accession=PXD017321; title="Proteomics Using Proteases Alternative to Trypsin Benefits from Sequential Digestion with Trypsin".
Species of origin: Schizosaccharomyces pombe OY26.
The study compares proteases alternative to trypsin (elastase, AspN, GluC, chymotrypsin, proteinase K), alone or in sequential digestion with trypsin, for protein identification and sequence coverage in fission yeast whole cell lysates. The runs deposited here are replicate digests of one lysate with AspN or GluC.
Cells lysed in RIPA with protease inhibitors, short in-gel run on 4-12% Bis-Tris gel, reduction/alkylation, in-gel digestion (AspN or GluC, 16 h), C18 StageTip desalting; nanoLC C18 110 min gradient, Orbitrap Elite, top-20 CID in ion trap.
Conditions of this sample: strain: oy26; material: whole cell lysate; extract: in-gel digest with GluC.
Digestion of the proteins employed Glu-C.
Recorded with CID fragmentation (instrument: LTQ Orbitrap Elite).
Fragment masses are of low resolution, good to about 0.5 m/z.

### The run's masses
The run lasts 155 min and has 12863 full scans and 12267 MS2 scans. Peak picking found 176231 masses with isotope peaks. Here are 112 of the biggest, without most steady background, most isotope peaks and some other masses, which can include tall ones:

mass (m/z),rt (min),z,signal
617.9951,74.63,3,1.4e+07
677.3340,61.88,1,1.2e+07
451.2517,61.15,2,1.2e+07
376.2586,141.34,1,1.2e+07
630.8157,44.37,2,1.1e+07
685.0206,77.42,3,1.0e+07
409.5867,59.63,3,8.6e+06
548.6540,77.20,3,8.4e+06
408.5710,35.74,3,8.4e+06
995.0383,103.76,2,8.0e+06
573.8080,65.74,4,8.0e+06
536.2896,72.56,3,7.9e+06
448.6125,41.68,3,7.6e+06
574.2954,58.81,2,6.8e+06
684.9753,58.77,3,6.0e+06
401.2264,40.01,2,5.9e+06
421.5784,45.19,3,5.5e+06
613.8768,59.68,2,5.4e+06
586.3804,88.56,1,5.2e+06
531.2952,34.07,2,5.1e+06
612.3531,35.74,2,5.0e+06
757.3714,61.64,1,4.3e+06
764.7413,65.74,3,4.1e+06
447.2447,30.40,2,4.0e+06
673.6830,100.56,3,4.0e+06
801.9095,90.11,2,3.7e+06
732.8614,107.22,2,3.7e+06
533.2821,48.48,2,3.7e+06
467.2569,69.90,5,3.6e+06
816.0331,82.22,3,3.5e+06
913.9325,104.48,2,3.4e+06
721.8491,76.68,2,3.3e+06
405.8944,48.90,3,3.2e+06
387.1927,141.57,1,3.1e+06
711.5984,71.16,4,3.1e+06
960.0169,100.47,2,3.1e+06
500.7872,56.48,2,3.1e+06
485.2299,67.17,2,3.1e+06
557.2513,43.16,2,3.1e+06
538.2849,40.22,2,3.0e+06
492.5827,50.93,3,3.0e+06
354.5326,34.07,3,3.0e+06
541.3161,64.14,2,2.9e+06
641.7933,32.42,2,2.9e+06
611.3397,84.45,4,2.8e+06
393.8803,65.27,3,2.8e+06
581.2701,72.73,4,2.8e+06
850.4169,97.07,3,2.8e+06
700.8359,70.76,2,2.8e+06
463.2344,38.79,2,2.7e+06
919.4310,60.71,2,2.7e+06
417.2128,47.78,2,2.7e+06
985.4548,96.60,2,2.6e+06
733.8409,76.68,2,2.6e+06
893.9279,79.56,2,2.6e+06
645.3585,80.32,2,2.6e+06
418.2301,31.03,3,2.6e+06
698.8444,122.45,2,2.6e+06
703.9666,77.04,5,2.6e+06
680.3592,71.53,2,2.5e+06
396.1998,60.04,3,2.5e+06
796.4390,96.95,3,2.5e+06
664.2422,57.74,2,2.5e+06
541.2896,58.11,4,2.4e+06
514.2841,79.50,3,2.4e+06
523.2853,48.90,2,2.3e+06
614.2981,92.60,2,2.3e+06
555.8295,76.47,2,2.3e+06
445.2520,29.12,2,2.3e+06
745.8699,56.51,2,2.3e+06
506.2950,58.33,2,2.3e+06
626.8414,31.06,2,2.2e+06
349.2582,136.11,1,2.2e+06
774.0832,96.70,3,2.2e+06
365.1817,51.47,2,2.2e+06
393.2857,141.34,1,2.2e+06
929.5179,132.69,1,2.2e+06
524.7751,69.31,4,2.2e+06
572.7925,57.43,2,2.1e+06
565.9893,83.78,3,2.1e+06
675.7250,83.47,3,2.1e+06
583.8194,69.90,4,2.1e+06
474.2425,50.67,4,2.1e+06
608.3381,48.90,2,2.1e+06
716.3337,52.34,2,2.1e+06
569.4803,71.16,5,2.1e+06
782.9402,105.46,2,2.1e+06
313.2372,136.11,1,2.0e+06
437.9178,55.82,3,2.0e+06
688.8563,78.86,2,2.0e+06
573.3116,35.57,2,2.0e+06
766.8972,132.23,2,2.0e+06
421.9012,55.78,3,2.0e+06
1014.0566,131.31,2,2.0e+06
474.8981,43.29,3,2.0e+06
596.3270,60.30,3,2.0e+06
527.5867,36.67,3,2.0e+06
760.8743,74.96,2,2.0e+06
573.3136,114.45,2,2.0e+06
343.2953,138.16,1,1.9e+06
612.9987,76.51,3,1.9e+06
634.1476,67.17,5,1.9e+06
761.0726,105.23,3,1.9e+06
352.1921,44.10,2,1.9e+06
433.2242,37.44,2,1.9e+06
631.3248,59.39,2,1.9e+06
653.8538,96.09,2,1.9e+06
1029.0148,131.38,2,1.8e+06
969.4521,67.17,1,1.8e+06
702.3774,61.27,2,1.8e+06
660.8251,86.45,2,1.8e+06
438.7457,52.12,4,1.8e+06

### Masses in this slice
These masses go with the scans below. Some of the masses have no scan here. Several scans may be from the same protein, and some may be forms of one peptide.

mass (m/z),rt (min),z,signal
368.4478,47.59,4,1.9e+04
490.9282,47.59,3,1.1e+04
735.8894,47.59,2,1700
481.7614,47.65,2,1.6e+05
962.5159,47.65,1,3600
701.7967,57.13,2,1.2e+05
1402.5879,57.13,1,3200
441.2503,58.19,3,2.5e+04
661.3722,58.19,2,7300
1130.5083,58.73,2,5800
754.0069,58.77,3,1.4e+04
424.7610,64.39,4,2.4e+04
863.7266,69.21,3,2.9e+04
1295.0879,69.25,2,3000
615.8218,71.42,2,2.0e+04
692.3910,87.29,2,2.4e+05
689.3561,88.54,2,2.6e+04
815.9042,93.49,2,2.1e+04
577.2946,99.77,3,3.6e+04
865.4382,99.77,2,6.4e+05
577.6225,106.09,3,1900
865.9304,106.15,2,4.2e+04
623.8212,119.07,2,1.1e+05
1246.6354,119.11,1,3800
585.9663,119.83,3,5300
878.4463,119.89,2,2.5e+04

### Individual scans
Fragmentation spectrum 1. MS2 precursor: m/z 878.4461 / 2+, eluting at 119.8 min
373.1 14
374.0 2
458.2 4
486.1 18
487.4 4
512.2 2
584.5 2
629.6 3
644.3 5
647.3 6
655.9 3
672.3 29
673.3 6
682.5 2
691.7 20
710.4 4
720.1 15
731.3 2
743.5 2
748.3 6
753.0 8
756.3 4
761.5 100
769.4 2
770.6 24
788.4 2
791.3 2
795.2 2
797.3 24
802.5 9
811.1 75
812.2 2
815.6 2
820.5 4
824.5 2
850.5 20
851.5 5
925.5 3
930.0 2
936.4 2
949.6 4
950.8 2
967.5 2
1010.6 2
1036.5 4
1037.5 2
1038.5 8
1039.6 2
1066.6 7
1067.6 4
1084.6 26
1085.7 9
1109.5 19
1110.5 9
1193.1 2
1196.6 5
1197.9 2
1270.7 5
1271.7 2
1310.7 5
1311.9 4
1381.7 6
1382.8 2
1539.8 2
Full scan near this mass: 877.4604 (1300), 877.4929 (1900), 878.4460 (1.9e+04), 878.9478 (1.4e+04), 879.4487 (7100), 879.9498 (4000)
Proposed peptide: [+26.0157]-C[+57.0215]ADLWPRIASNAGTVV
Estimated confidence: probable
From: Large ribosomal subunit protein uL14A (rpl2301, P0CT60)
Identified fragments:
373.1	b_3+
374.0	b_3+ 13C
458.2	a_4+
486.1	b_4+
644.3	a_5+
647.3	y_7+
672.3	b_5+
673.3	b_5+ 13C
720.1	b_13++
761.5	b_14-H2O++
769.4	b_6+
770.6	b_14++
811.1	b_15-H2O++
925.5	b_7+
1038.5	b_8+
1039.6	b_8+ 13C
1066.6	y_11-H2O+
1084.6	y_11+
1085.7	y_11+ 13C
1109.5	b_9+
1110.5	b_9+ 13C
1196.6	b_10+
1270.7	y_12+
1271.7	y_12+ 13C
1310.7	b_11+
1311.9	b_11+ 13C
1381.7	b_12+
1382.8	b_12+ 13C
1539.8	b_14+

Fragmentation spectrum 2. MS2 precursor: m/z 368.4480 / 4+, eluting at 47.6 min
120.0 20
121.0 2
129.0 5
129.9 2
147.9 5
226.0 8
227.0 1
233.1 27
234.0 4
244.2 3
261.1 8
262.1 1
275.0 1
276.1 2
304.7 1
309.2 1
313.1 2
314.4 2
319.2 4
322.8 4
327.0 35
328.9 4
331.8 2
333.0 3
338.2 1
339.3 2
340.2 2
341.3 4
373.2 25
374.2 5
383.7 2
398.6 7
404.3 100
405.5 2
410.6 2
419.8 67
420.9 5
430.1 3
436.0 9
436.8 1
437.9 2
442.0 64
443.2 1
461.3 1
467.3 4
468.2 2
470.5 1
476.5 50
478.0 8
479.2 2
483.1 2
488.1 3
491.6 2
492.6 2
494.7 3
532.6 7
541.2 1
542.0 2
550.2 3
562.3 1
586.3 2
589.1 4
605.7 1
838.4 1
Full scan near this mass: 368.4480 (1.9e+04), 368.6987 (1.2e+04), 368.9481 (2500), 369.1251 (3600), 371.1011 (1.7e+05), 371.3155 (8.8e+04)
Proposed peptide: FLSLRQTHDPKE
Estimated confidence: confident
From: Eukaryotic translation initiation factor 3 subunit E (int6, O94513)
Identified fragments:
120.0	imm(F)
147.9	y_1+
233.1	a_2+
261.1	b_2+
373.2	y_3+
374.2	y_3+ 13C
404.3	y_10+++
436.0	y_11-H2O+++ or b_11-H2O+++
442.0	y_11+++ or b_11+++
488.1	y_4+

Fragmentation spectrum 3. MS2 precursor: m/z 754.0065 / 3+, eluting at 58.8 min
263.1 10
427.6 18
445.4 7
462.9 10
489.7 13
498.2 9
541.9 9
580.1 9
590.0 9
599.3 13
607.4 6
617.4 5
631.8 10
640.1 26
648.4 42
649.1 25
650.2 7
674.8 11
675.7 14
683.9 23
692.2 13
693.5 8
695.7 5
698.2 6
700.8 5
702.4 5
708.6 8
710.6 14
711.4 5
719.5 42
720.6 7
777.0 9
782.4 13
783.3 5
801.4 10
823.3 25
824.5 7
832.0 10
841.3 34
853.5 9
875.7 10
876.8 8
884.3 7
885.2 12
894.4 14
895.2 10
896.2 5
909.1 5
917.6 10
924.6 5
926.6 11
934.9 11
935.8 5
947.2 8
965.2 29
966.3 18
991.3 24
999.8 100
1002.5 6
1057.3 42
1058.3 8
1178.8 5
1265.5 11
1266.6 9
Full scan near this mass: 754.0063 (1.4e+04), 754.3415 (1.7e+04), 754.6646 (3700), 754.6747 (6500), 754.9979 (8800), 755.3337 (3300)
Proposed peptide: NRNNPSVAAASNVAADQSTEDE
Estimated confidence: confident
From: Eukaryotic translation initiation factor 3 subunit E (int6, O94513)
Identified fragments:
263.1	y_2+
427.6	b_8++
462.9	b_9++
498.2	b_10++
541.9	b_11++
580.1	y_5+
648.4	b_13++
674.8	b_14-H2O++
683.9	b_14++
719.5	b_15++
777.0	b_16++
782.4	b_7+
783.3	b_7+ 13C
823.3	y_7+
824.5	y_7+ 13C
832.0	b_17-H2O++
841.3	b_17++
853.5	b_8+
894.4	y_8+
895.2	y_8+ 13C
924.6	b_9+
934.9	b_19++
965.2	y_9+
966.3	y_9+ 13C
999.8	b_20++
1057.3	b_21++
1265.5	y_12+
1266.6	y_12+ 13C

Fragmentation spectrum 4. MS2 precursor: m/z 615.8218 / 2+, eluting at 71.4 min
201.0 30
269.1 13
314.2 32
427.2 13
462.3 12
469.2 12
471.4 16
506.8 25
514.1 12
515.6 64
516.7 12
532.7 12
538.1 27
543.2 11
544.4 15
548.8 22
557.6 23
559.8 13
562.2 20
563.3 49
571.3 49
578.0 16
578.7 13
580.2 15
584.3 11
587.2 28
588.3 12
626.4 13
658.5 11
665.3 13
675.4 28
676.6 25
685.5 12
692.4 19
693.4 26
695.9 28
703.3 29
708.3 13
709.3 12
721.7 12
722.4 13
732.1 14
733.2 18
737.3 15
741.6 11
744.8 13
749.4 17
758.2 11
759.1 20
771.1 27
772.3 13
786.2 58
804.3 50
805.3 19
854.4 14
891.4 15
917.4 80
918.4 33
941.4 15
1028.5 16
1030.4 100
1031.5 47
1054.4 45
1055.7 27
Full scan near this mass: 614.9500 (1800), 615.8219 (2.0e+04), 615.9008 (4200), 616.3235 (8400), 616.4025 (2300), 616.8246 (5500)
Proposed peptide: SIIIEHPTYSA
Estimated confidence: confident
From: Eukaryotic translation initiation factor 3 subunit E (int6, O94513)
Identified fragments:
201.0	b_2+
314.2	b_3+
427.2	b_4+
515.6	y_9++
538.1	y_5+
571.3	b_10++
675.4	y_6+ or b_6-H2O+
693.4	b_6+
804.3	y_7+
805.3	y_7+ 13C
891.4	b_8+
917.4	y_8+
918.4	y_8+ 13C
1030.4	y_9+
1031.5	y_9+ 13C
1054.4	b_9+

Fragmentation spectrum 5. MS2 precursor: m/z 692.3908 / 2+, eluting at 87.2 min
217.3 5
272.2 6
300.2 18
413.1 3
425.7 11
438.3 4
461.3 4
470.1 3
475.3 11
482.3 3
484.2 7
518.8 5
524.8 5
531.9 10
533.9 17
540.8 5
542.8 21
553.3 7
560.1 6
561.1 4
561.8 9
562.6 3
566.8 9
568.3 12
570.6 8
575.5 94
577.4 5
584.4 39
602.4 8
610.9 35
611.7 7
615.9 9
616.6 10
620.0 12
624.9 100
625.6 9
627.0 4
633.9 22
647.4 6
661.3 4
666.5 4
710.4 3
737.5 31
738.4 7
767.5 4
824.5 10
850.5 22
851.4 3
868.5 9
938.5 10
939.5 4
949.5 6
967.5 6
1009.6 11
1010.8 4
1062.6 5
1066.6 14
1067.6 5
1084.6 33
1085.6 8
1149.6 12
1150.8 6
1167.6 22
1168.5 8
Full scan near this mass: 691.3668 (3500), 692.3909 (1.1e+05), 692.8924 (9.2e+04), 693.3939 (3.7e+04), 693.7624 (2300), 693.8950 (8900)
Against scan 1, the neutral mass is about 372.11 Da lighter. The peaks in common include that scan's y_7+ and y_11+. Shifted by that mass: that scan's b_5+ to 300.2 (b_2+ here), b_7+ to 553.3 (b_4+ here), b_8+ to 666.5 (b_5+ here), b_9+ to 737.5 (b_6+ here), b_10+ to 824.5 (b_7+ here).
Proposed peptide: LWPRIASNAGTVV
Estimated confidence: confident
From: Large ribosomal subunit protein uL14A (rpl2301, P0CT60)
Identified fragments:
217.3	y_2+
272.2	a_2+
300.2	b_2+
533.9	b_10++ or y_11-H2O++
542.8	y_11++
553.3	b_4+
575.5	b_11-H2O++
584.4	b_11++
624.9	b_12-H2O++
633.9	b_12++
647.4	y_7+
666.5	b_5+
737.5	b_6+
738.4	b_6+ 13C
824.5	b_7+
938.5	b_8+
939.5	b_8+ 13C
1009.6	b_9+
1010.8	b_9+ 13C
1066.6	b_10+
1084.6	y_11+
1085.6	y_11+ 13C
1149.6	b_11-H2O+
1167.6	b_11+
1168.5	b_11+ 13C

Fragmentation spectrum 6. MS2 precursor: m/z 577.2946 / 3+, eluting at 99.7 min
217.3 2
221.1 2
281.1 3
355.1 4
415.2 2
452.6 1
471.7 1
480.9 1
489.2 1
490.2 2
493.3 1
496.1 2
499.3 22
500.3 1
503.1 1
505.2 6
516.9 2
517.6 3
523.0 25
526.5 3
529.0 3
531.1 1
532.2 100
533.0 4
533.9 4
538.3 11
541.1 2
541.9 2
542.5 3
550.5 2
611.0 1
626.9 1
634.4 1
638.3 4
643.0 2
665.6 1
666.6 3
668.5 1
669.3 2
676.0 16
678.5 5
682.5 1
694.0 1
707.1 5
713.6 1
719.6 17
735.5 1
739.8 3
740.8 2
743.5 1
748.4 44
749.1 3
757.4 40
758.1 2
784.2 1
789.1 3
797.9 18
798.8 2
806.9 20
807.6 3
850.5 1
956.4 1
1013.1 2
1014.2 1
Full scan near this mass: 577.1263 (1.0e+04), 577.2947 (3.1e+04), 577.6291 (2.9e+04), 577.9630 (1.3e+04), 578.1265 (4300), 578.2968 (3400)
Proposed peptide: C[+57.0215]ADLWPRIASNAGTVV
Estimated confidence: probable
From: Large ribosomal subunit protein uL14A (rpl2301, P0CT60)
Identified fragments:
643.0	b_11++
678.5	b_12++
707.1	b_13++
748.4	b_14-H2O++
757.4	b_14++
797.9	b_15-H2O++
806.9	b_15++

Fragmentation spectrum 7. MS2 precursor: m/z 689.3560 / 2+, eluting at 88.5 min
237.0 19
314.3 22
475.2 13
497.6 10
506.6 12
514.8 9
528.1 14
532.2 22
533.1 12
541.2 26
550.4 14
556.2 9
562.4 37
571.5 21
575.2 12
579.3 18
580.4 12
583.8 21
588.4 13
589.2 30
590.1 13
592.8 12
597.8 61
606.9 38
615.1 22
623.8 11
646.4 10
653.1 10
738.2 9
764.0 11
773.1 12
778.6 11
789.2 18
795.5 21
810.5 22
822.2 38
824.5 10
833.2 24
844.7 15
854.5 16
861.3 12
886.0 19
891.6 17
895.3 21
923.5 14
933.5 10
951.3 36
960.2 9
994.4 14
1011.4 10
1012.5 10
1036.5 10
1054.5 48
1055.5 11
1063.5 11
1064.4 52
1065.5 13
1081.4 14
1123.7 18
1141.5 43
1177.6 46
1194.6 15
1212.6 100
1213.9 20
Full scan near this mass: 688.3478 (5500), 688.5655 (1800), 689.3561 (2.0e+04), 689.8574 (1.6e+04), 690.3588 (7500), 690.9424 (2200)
Relative to scan 4, this peptide measures about 147.07 Da heavier. The peaks in common include that scan's b_3+, b_8+ and b_9+. Moved by the same mass, divided by the ion's charge: that scan's y_7+ to 951.3 (y_8+ here), y_8+ to 1064.4 (y_9+ here), y_9+ to 1177.6 (y_10+ here), y_9++ to 589.2 (y_10++ here).
Proposed peptide: SIIIEHPTYSAF
Estimated confidence: confident
From: Eukaryotic translation initiation factor 3 subunit E (int6, O94513)
Identified fragments:
237.0	y_2+
314.3	b_3+
556.2	b_5+
588.4	y_5+
589.2	y_10++
606.9	b_11++
822.2	y_7+
891.6	b_8+
951.3	y_8+
1036.5	b_9-H2O+
1054.5	b_9+
1055.5	b_9+ 13C
1064.4	y_9+
1065.5	y_9+ 13C
1141.5	b_10+
1177.6	y_10+
1194.6	b_11-H2O+
1212.6	b_11+

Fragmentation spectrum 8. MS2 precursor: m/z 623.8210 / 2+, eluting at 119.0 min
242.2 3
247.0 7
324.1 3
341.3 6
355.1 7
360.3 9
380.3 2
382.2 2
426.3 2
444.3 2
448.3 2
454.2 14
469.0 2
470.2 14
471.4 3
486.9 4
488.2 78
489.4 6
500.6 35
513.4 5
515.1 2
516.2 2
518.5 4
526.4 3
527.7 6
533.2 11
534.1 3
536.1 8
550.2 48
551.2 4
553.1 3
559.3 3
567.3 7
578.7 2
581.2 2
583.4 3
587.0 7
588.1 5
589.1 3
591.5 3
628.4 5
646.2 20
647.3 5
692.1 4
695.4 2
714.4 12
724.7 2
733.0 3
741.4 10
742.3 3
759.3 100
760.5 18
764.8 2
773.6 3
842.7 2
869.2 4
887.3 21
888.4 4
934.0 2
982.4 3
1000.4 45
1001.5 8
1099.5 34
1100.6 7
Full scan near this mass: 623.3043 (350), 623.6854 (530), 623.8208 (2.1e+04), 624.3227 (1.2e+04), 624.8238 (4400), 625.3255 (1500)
Proposed peptide: MDSAQLIQLVE
Estimated confidence: probable
From: Eukaryotic translation initiation factor 3 subunit E (int6, O94513)
Identified fragments:
360.3	y_3+
470.2	y_4-H2O+
471.4	y_4-H2O+ 13C
488.2	y_4+
489.4	y_4+ 13C
515.1	b_5-H2O+
516.2	b_5-NH3+
533.2	b_5+
534.1	b_5+ 13C
646.2	b_6+
647.3	b_6+ 13C
714.4	y_6+
741.4	b_7-H2O+
759.3	b_7+
887.3	b_8+
888.4	b_8+ 13C
1000.4	y_9+ or b_9+
1099.5	b_10+
1100.6	b_10+ 13C

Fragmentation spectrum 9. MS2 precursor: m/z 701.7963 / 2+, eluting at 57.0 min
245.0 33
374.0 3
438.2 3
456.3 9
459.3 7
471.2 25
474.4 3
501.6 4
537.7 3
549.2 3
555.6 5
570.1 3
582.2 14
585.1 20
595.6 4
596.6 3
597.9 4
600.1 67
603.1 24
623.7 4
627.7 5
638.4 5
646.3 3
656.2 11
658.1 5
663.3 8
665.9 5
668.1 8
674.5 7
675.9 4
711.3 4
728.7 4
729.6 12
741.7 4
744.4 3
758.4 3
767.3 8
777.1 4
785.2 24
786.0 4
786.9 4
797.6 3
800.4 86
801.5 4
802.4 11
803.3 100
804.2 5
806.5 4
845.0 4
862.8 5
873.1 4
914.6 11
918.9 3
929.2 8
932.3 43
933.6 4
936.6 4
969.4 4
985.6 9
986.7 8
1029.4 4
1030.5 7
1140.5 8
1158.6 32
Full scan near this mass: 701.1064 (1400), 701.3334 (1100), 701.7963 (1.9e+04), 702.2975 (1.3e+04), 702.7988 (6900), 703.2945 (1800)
Proposed peptide: AETATEAEEPEPE
Estimated confidence: confident
From: Eukaryotic translation initiation factor 3 subunit E (int6, O94513)
Identified fragments:
245.0	y_2+
374.0	y_3+
456.3	b_5-H2O+
471.2	y_4+
474.4	b_5+
582.2	y_5-H2O+
585.1	b_6-H2O+
600.1	y_5+
603.1	b_6+
646.3	a_7+
656.2	b_7-H2O+
711.3	y_6-H2O+
785.2	b_8-H2O+
800.4	y_7+
801.5	y_7+ 13C
803.3	b_8+
804.2	b_8+ 13C
929.2	y_8+
932.3	b_9+
1029.4	b_10+
1030.5	y_9+
1140.5	b_11-H2O+
1158.6	b_11+

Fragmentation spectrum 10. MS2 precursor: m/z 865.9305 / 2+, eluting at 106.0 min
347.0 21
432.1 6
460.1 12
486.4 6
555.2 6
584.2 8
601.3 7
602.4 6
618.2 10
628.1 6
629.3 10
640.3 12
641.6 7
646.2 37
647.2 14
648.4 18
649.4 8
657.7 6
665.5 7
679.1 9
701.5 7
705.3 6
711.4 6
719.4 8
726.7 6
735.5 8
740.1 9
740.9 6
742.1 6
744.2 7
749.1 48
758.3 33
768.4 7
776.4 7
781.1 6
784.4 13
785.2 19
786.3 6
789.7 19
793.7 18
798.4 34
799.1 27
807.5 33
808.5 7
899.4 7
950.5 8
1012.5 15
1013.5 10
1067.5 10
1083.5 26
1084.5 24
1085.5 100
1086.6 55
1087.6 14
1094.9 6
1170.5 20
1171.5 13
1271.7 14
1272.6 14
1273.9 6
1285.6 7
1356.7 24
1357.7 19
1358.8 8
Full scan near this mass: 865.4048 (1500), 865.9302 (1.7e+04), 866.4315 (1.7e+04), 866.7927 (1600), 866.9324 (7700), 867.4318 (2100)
Compared with scan 1, the neutral mass is about 25.03 Da lighter. Shifted by that mass, divided by the ion's charge: that scan's b_11+ to 1285.6, b_12+ to 1356.7, b_14++ to 758.3.
Proposed peptide: C[+57.0215]ADLWPRIASN[+0.9840]AGTVV
Estimated confidence: probable
From: Large ribosomal subunit protein uL14A (rpl2301, P0CT60)
Identified fragments:
347.0	b_3+
460.1	b_4+
618.2	a_5+
629.3	b_5-NH3+
646.2	b_5+
647.2	b_5+ 13C
648.4	y_7+
649.4	y_7+ 13C
719.4	y_8+
758.3	b_14++
807.5	b_15++
899.4	b_7+
1012.5	b_8+
1013.5	b_8+ 13C
1067.5	y_11-H2O+
1083.5	b_9+
1085.5	y_11+
1086.6	y_11+ 13C
1170.5	b_10+
1171.5	b_10+ 13C
1271.7	y_12+
1272.6	y_12+ 13C
1285.6	b_11+
1356.7	b_12+
1357.7	b_12+ 13C

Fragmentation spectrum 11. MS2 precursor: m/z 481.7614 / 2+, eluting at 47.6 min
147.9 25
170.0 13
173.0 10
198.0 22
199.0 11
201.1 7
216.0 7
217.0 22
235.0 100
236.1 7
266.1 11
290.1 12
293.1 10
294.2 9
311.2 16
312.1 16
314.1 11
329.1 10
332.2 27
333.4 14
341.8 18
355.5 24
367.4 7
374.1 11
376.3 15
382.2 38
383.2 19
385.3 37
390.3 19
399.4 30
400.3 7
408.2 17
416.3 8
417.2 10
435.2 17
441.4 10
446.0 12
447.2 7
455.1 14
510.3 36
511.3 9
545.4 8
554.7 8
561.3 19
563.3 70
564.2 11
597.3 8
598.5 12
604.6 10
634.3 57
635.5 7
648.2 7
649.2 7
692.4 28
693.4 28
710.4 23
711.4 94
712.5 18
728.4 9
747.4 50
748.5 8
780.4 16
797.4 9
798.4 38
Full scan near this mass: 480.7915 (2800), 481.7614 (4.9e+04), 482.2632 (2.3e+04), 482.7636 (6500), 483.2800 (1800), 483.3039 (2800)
Proposed peptide: QSLAKSISE
Estimated confidence: confident
From: Eukaryotic translation initiation factor 3 subunit E (int6, O94513)
Identified fragments:
147.9	y_1+
198.0	b_2-H2O+
216.0	b_2+
217.0	y_2-H2O+
235.0	y_2+
311.2	b_3-H2O+
312.1	b_3-NH3+
329.1	b_3+
382.2	b_4-H2O+
435.2	y_4+
510.3	b_5-H2O+
511.3	b_5-H2O+ 13C
563.3	y_5+
564.2	y_5+ 13C
597.3	b_6-H2O+
634.3	y_6+
635.5	y_6+ 13C
710.4	b_7-H2O+
711.4	b_7-NH3+
712.5	b_7-NH3+ 13C
728.4	b_7+
747.4	y_7+
748.5	y_7+ 13C
797.4	b_8-H2O+
798.4	b_8-NH3+

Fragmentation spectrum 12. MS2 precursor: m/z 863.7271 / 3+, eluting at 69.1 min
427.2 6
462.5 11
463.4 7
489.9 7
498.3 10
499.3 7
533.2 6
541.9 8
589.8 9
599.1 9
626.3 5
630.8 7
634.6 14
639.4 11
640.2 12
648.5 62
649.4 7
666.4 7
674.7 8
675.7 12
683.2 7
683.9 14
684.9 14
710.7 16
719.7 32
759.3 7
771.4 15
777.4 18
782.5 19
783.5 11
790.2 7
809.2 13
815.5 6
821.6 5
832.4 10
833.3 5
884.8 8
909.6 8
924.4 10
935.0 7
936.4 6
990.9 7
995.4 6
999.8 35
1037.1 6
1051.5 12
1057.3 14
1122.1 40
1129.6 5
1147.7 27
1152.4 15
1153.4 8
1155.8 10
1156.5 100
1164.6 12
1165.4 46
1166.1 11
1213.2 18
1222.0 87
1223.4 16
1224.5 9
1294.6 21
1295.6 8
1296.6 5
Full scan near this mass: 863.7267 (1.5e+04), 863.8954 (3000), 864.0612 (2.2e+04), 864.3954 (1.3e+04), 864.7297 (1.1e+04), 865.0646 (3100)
Compared with scan 3, this peptide measures about 329.16 Da heavier. Recurring here: that scan's b_11++, b_13++, b_14++, b_15++, b_16++, b_19++, b_20++ and b_21++. Moved by the same mass: that scan's y_5+ to 909.6 (y_8+ here), y_7+ to 1152.4 (y_10+ here), y_8+ to 1223.4 (y_11+ here), y_9+ to 1294.6 (y_12+ here).
Proposed peptide: NRNNPSVAAASNVAADQSTEDESIE
Estimated confidence: confident
From: Eukaryotic translation initiation factor 3 subunit E (int6, O94513)
Identified fragments:
427.2	b_8++
498.3	b_10++
541.9	b_11++
589.8	b_12-H2O++
599.1	b_12++
639.4	b_13-H2O++
648.5	b_13++
666.4	b_6-NH3+
683.2	b_6+
683.9	b_14++
719.7	b_15++
777.4	b_16++
782.5	b_7+
783.5	b_7+ 13C
909.6	y_8+
924.4	b_9+
935.0	b_19++
995.4	b_10+
999.8	b_20++
1057.3	b_21++
1152.4	y_10+
1153.4	y_10+ 13C
1165.4	b_23++
1222.0	b_24++
1223.4	y_11+
1224.5	y_11+ 13C
1294.6	y_12+

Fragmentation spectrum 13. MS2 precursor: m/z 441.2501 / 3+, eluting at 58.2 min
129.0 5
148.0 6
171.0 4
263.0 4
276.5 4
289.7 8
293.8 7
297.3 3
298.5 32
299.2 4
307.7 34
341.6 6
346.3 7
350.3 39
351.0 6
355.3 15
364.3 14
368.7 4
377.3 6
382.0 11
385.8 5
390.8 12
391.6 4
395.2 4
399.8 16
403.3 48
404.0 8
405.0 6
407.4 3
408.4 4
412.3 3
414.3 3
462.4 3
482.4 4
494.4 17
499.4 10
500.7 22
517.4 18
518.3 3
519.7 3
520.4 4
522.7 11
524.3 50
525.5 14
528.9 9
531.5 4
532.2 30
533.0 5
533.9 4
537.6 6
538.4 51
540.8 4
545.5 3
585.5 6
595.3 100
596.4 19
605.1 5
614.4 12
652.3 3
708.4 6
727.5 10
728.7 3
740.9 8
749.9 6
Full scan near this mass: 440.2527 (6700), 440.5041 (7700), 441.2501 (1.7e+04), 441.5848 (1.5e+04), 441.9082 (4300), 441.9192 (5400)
Proposed peptide: LKSTSPLAVKYD
Estimated confidence: confident
From: Eukaryotic translation initiation factor 3 subunit E (int6, O94513)
Identified fragments:
297.3	y_2+
307.7	b_6++
364.3	b_7++
390.8	b_8-H2O++
399.8	b_8++
403.3	y_7++
412.3	b_4-H2O+
499.4	b_5-H2O+
517.4	b_5+
518.3	b_5+ 13C
524.3	y_4+
525.5	y_4+ 13C
595.3	y_5+
596.4	y_5+ 13C
614.4	b_6+
708.4	y_6+
727.5	b_7+

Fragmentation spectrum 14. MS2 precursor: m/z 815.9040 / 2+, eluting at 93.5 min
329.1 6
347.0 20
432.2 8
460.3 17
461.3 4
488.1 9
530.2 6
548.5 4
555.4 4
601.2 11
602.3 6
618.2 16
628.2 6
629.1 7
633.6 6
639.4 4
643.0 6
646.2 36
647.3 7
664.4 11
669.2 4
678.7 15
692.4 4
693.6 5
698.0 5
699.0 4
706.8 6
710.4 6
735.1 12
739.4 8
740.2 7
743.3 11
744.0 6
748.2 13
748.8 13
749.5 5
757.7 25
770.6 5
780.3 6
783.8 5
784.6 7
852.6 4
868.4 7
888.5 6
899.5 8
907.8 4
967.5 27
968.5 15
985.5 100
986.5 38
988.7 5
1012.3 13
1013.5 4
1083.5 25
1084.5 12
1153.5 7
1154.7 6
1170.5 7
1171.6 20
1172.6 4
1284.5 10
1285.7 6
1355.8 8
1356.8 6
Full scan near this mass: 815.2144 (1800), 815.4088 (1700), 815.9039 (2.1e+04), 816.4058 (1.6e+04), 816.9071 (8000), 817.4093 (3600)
Relative to scan 10, the neutral mass is about 100.05 Da lighter. Recurring here: scan 10's b_4+, b_5+, b_7+, b_8+, b_9+ and b_10+. Moved by the same mass: scan 10's y_11+ to 985.5 (y_10+ here), y_12+ to 1171.6 (y_11+ here).
Proposed peptide: C[+57.0215]ADLWPRIASNAGTV
Estimated confidence: confident
From: Large ribosomal subunit protein uL14A (rpl2301, P0CT60)
Identified fragments:
347.0	b_3+ or y_4+
432.2	a_4+
460.3	b_4+
530.2	y_6-H2O+
601.2	y_7-H2O+
618.2	a_5+
628.2	b_5-H2O+
646.2	b_5+
647.3	b_5+ 13C
743.3	b_6+
888.5	y_9+
899.5	b_7+
967.5	y_10-H2O+
968.5	y_10-H2O+ 13C
985.5	y_10+
986.5	y_10+ 13C
1012.3	b_8+
1013.5	b_8+ 13C
1083.5	b_9+
1084.5	b_9+ 13C
1170.5	b_10+
1171.6	y_11+
1172.6	y_11+ 13C
1284.5	b_11+ or y_12+
1355.8	b_12+
1356.8	b_12+ 13C

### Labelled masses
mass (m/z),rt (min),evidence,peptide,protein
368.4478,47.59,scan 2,FLSLRQTHDPKE,int6
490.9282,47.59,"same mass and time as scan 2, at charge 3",FLSLRQTHDPKE,int6
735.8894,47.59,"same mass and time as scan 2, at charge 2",FLSLRQTHDPKE,int6
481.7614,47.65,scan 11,QSLAKSISE,int6
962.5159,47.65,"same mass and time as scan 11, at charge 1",QSLAKSISE,int6
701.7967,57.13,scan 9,AETATEAEEPEPE,int6
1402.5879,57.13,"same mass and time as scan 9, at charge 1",AETATEAEEPEPE,int6
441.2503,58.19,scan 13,LKSTSPLAVKYD,int6
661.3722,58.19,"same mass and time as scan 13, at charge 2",LKSTSPLAVKYD,int6
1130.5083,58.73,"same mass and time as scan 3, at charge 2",NRNNPSVAAASNVAADQSTEDE,int6
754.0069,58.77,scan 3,NRNNPSVAAASNVAADQSTEDE,int6
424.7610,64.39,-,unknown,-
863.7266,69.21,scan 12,NRNNPSVAAASNVAADQSTEDESIE,int6
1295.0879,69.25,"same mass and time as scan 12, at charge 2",NRNNPSVAAASNVAADQSTEDESIE,int6
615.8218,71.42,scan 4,SIIIEHPTYSA,int6
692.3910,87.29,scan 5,LWPRIASNAGTVV,rpl2301
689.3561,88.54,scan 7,SIIIEHPTYSAF,int6
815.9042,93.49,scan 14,C[+57.0215]ADLWPRIASNAGTV,rpl2301
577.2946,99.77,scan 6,C[+57.0215]ADLWPRIASNAGTVV,rpl2301
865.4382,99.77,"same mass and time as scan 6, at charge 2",C[+57.0215]ADLWPRIASNAGTVV,rpl2301
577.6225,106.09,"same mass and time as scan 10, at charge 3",C[+57.0215]ADLWPRIASN[+0.9840]AGTVV,rpl2301
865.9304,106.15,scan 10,C[+57.0215]ADLWPRIASN[+0.9840]AGTVV,rpl2301
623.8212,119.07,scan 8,MDSAQLIQLVE,int6
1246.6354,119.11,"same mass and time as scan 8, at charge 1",MDSAQLIQLVE,int6
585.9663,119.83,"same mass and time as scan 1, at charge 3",[+26.0157]-C[+57.0215]ADLWPRIASNAGTVV,rpl2301
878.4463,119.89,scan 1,[+26.0157]-C[+57.0215]ADLWPRIASNAGTVV,rpl2301

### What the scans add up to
- Scans 1, 5, 6, 10 and 14: 3 peptides of Large ribosomal subunit protein uL14A (rpl2301, P0CT60). These scans cover residues 124-139 of its 139 residues.
- Scans 2, 3, 4, 7, 8, 9, 11, 12 and 13: 9 peptides of Eukaryotic translation initiation factor 3 subunit E (int6, O94513). These scans cover residues 5-16, 36-47, 382-417, 432-444, 457-468 and 487-495 of its 501 residues.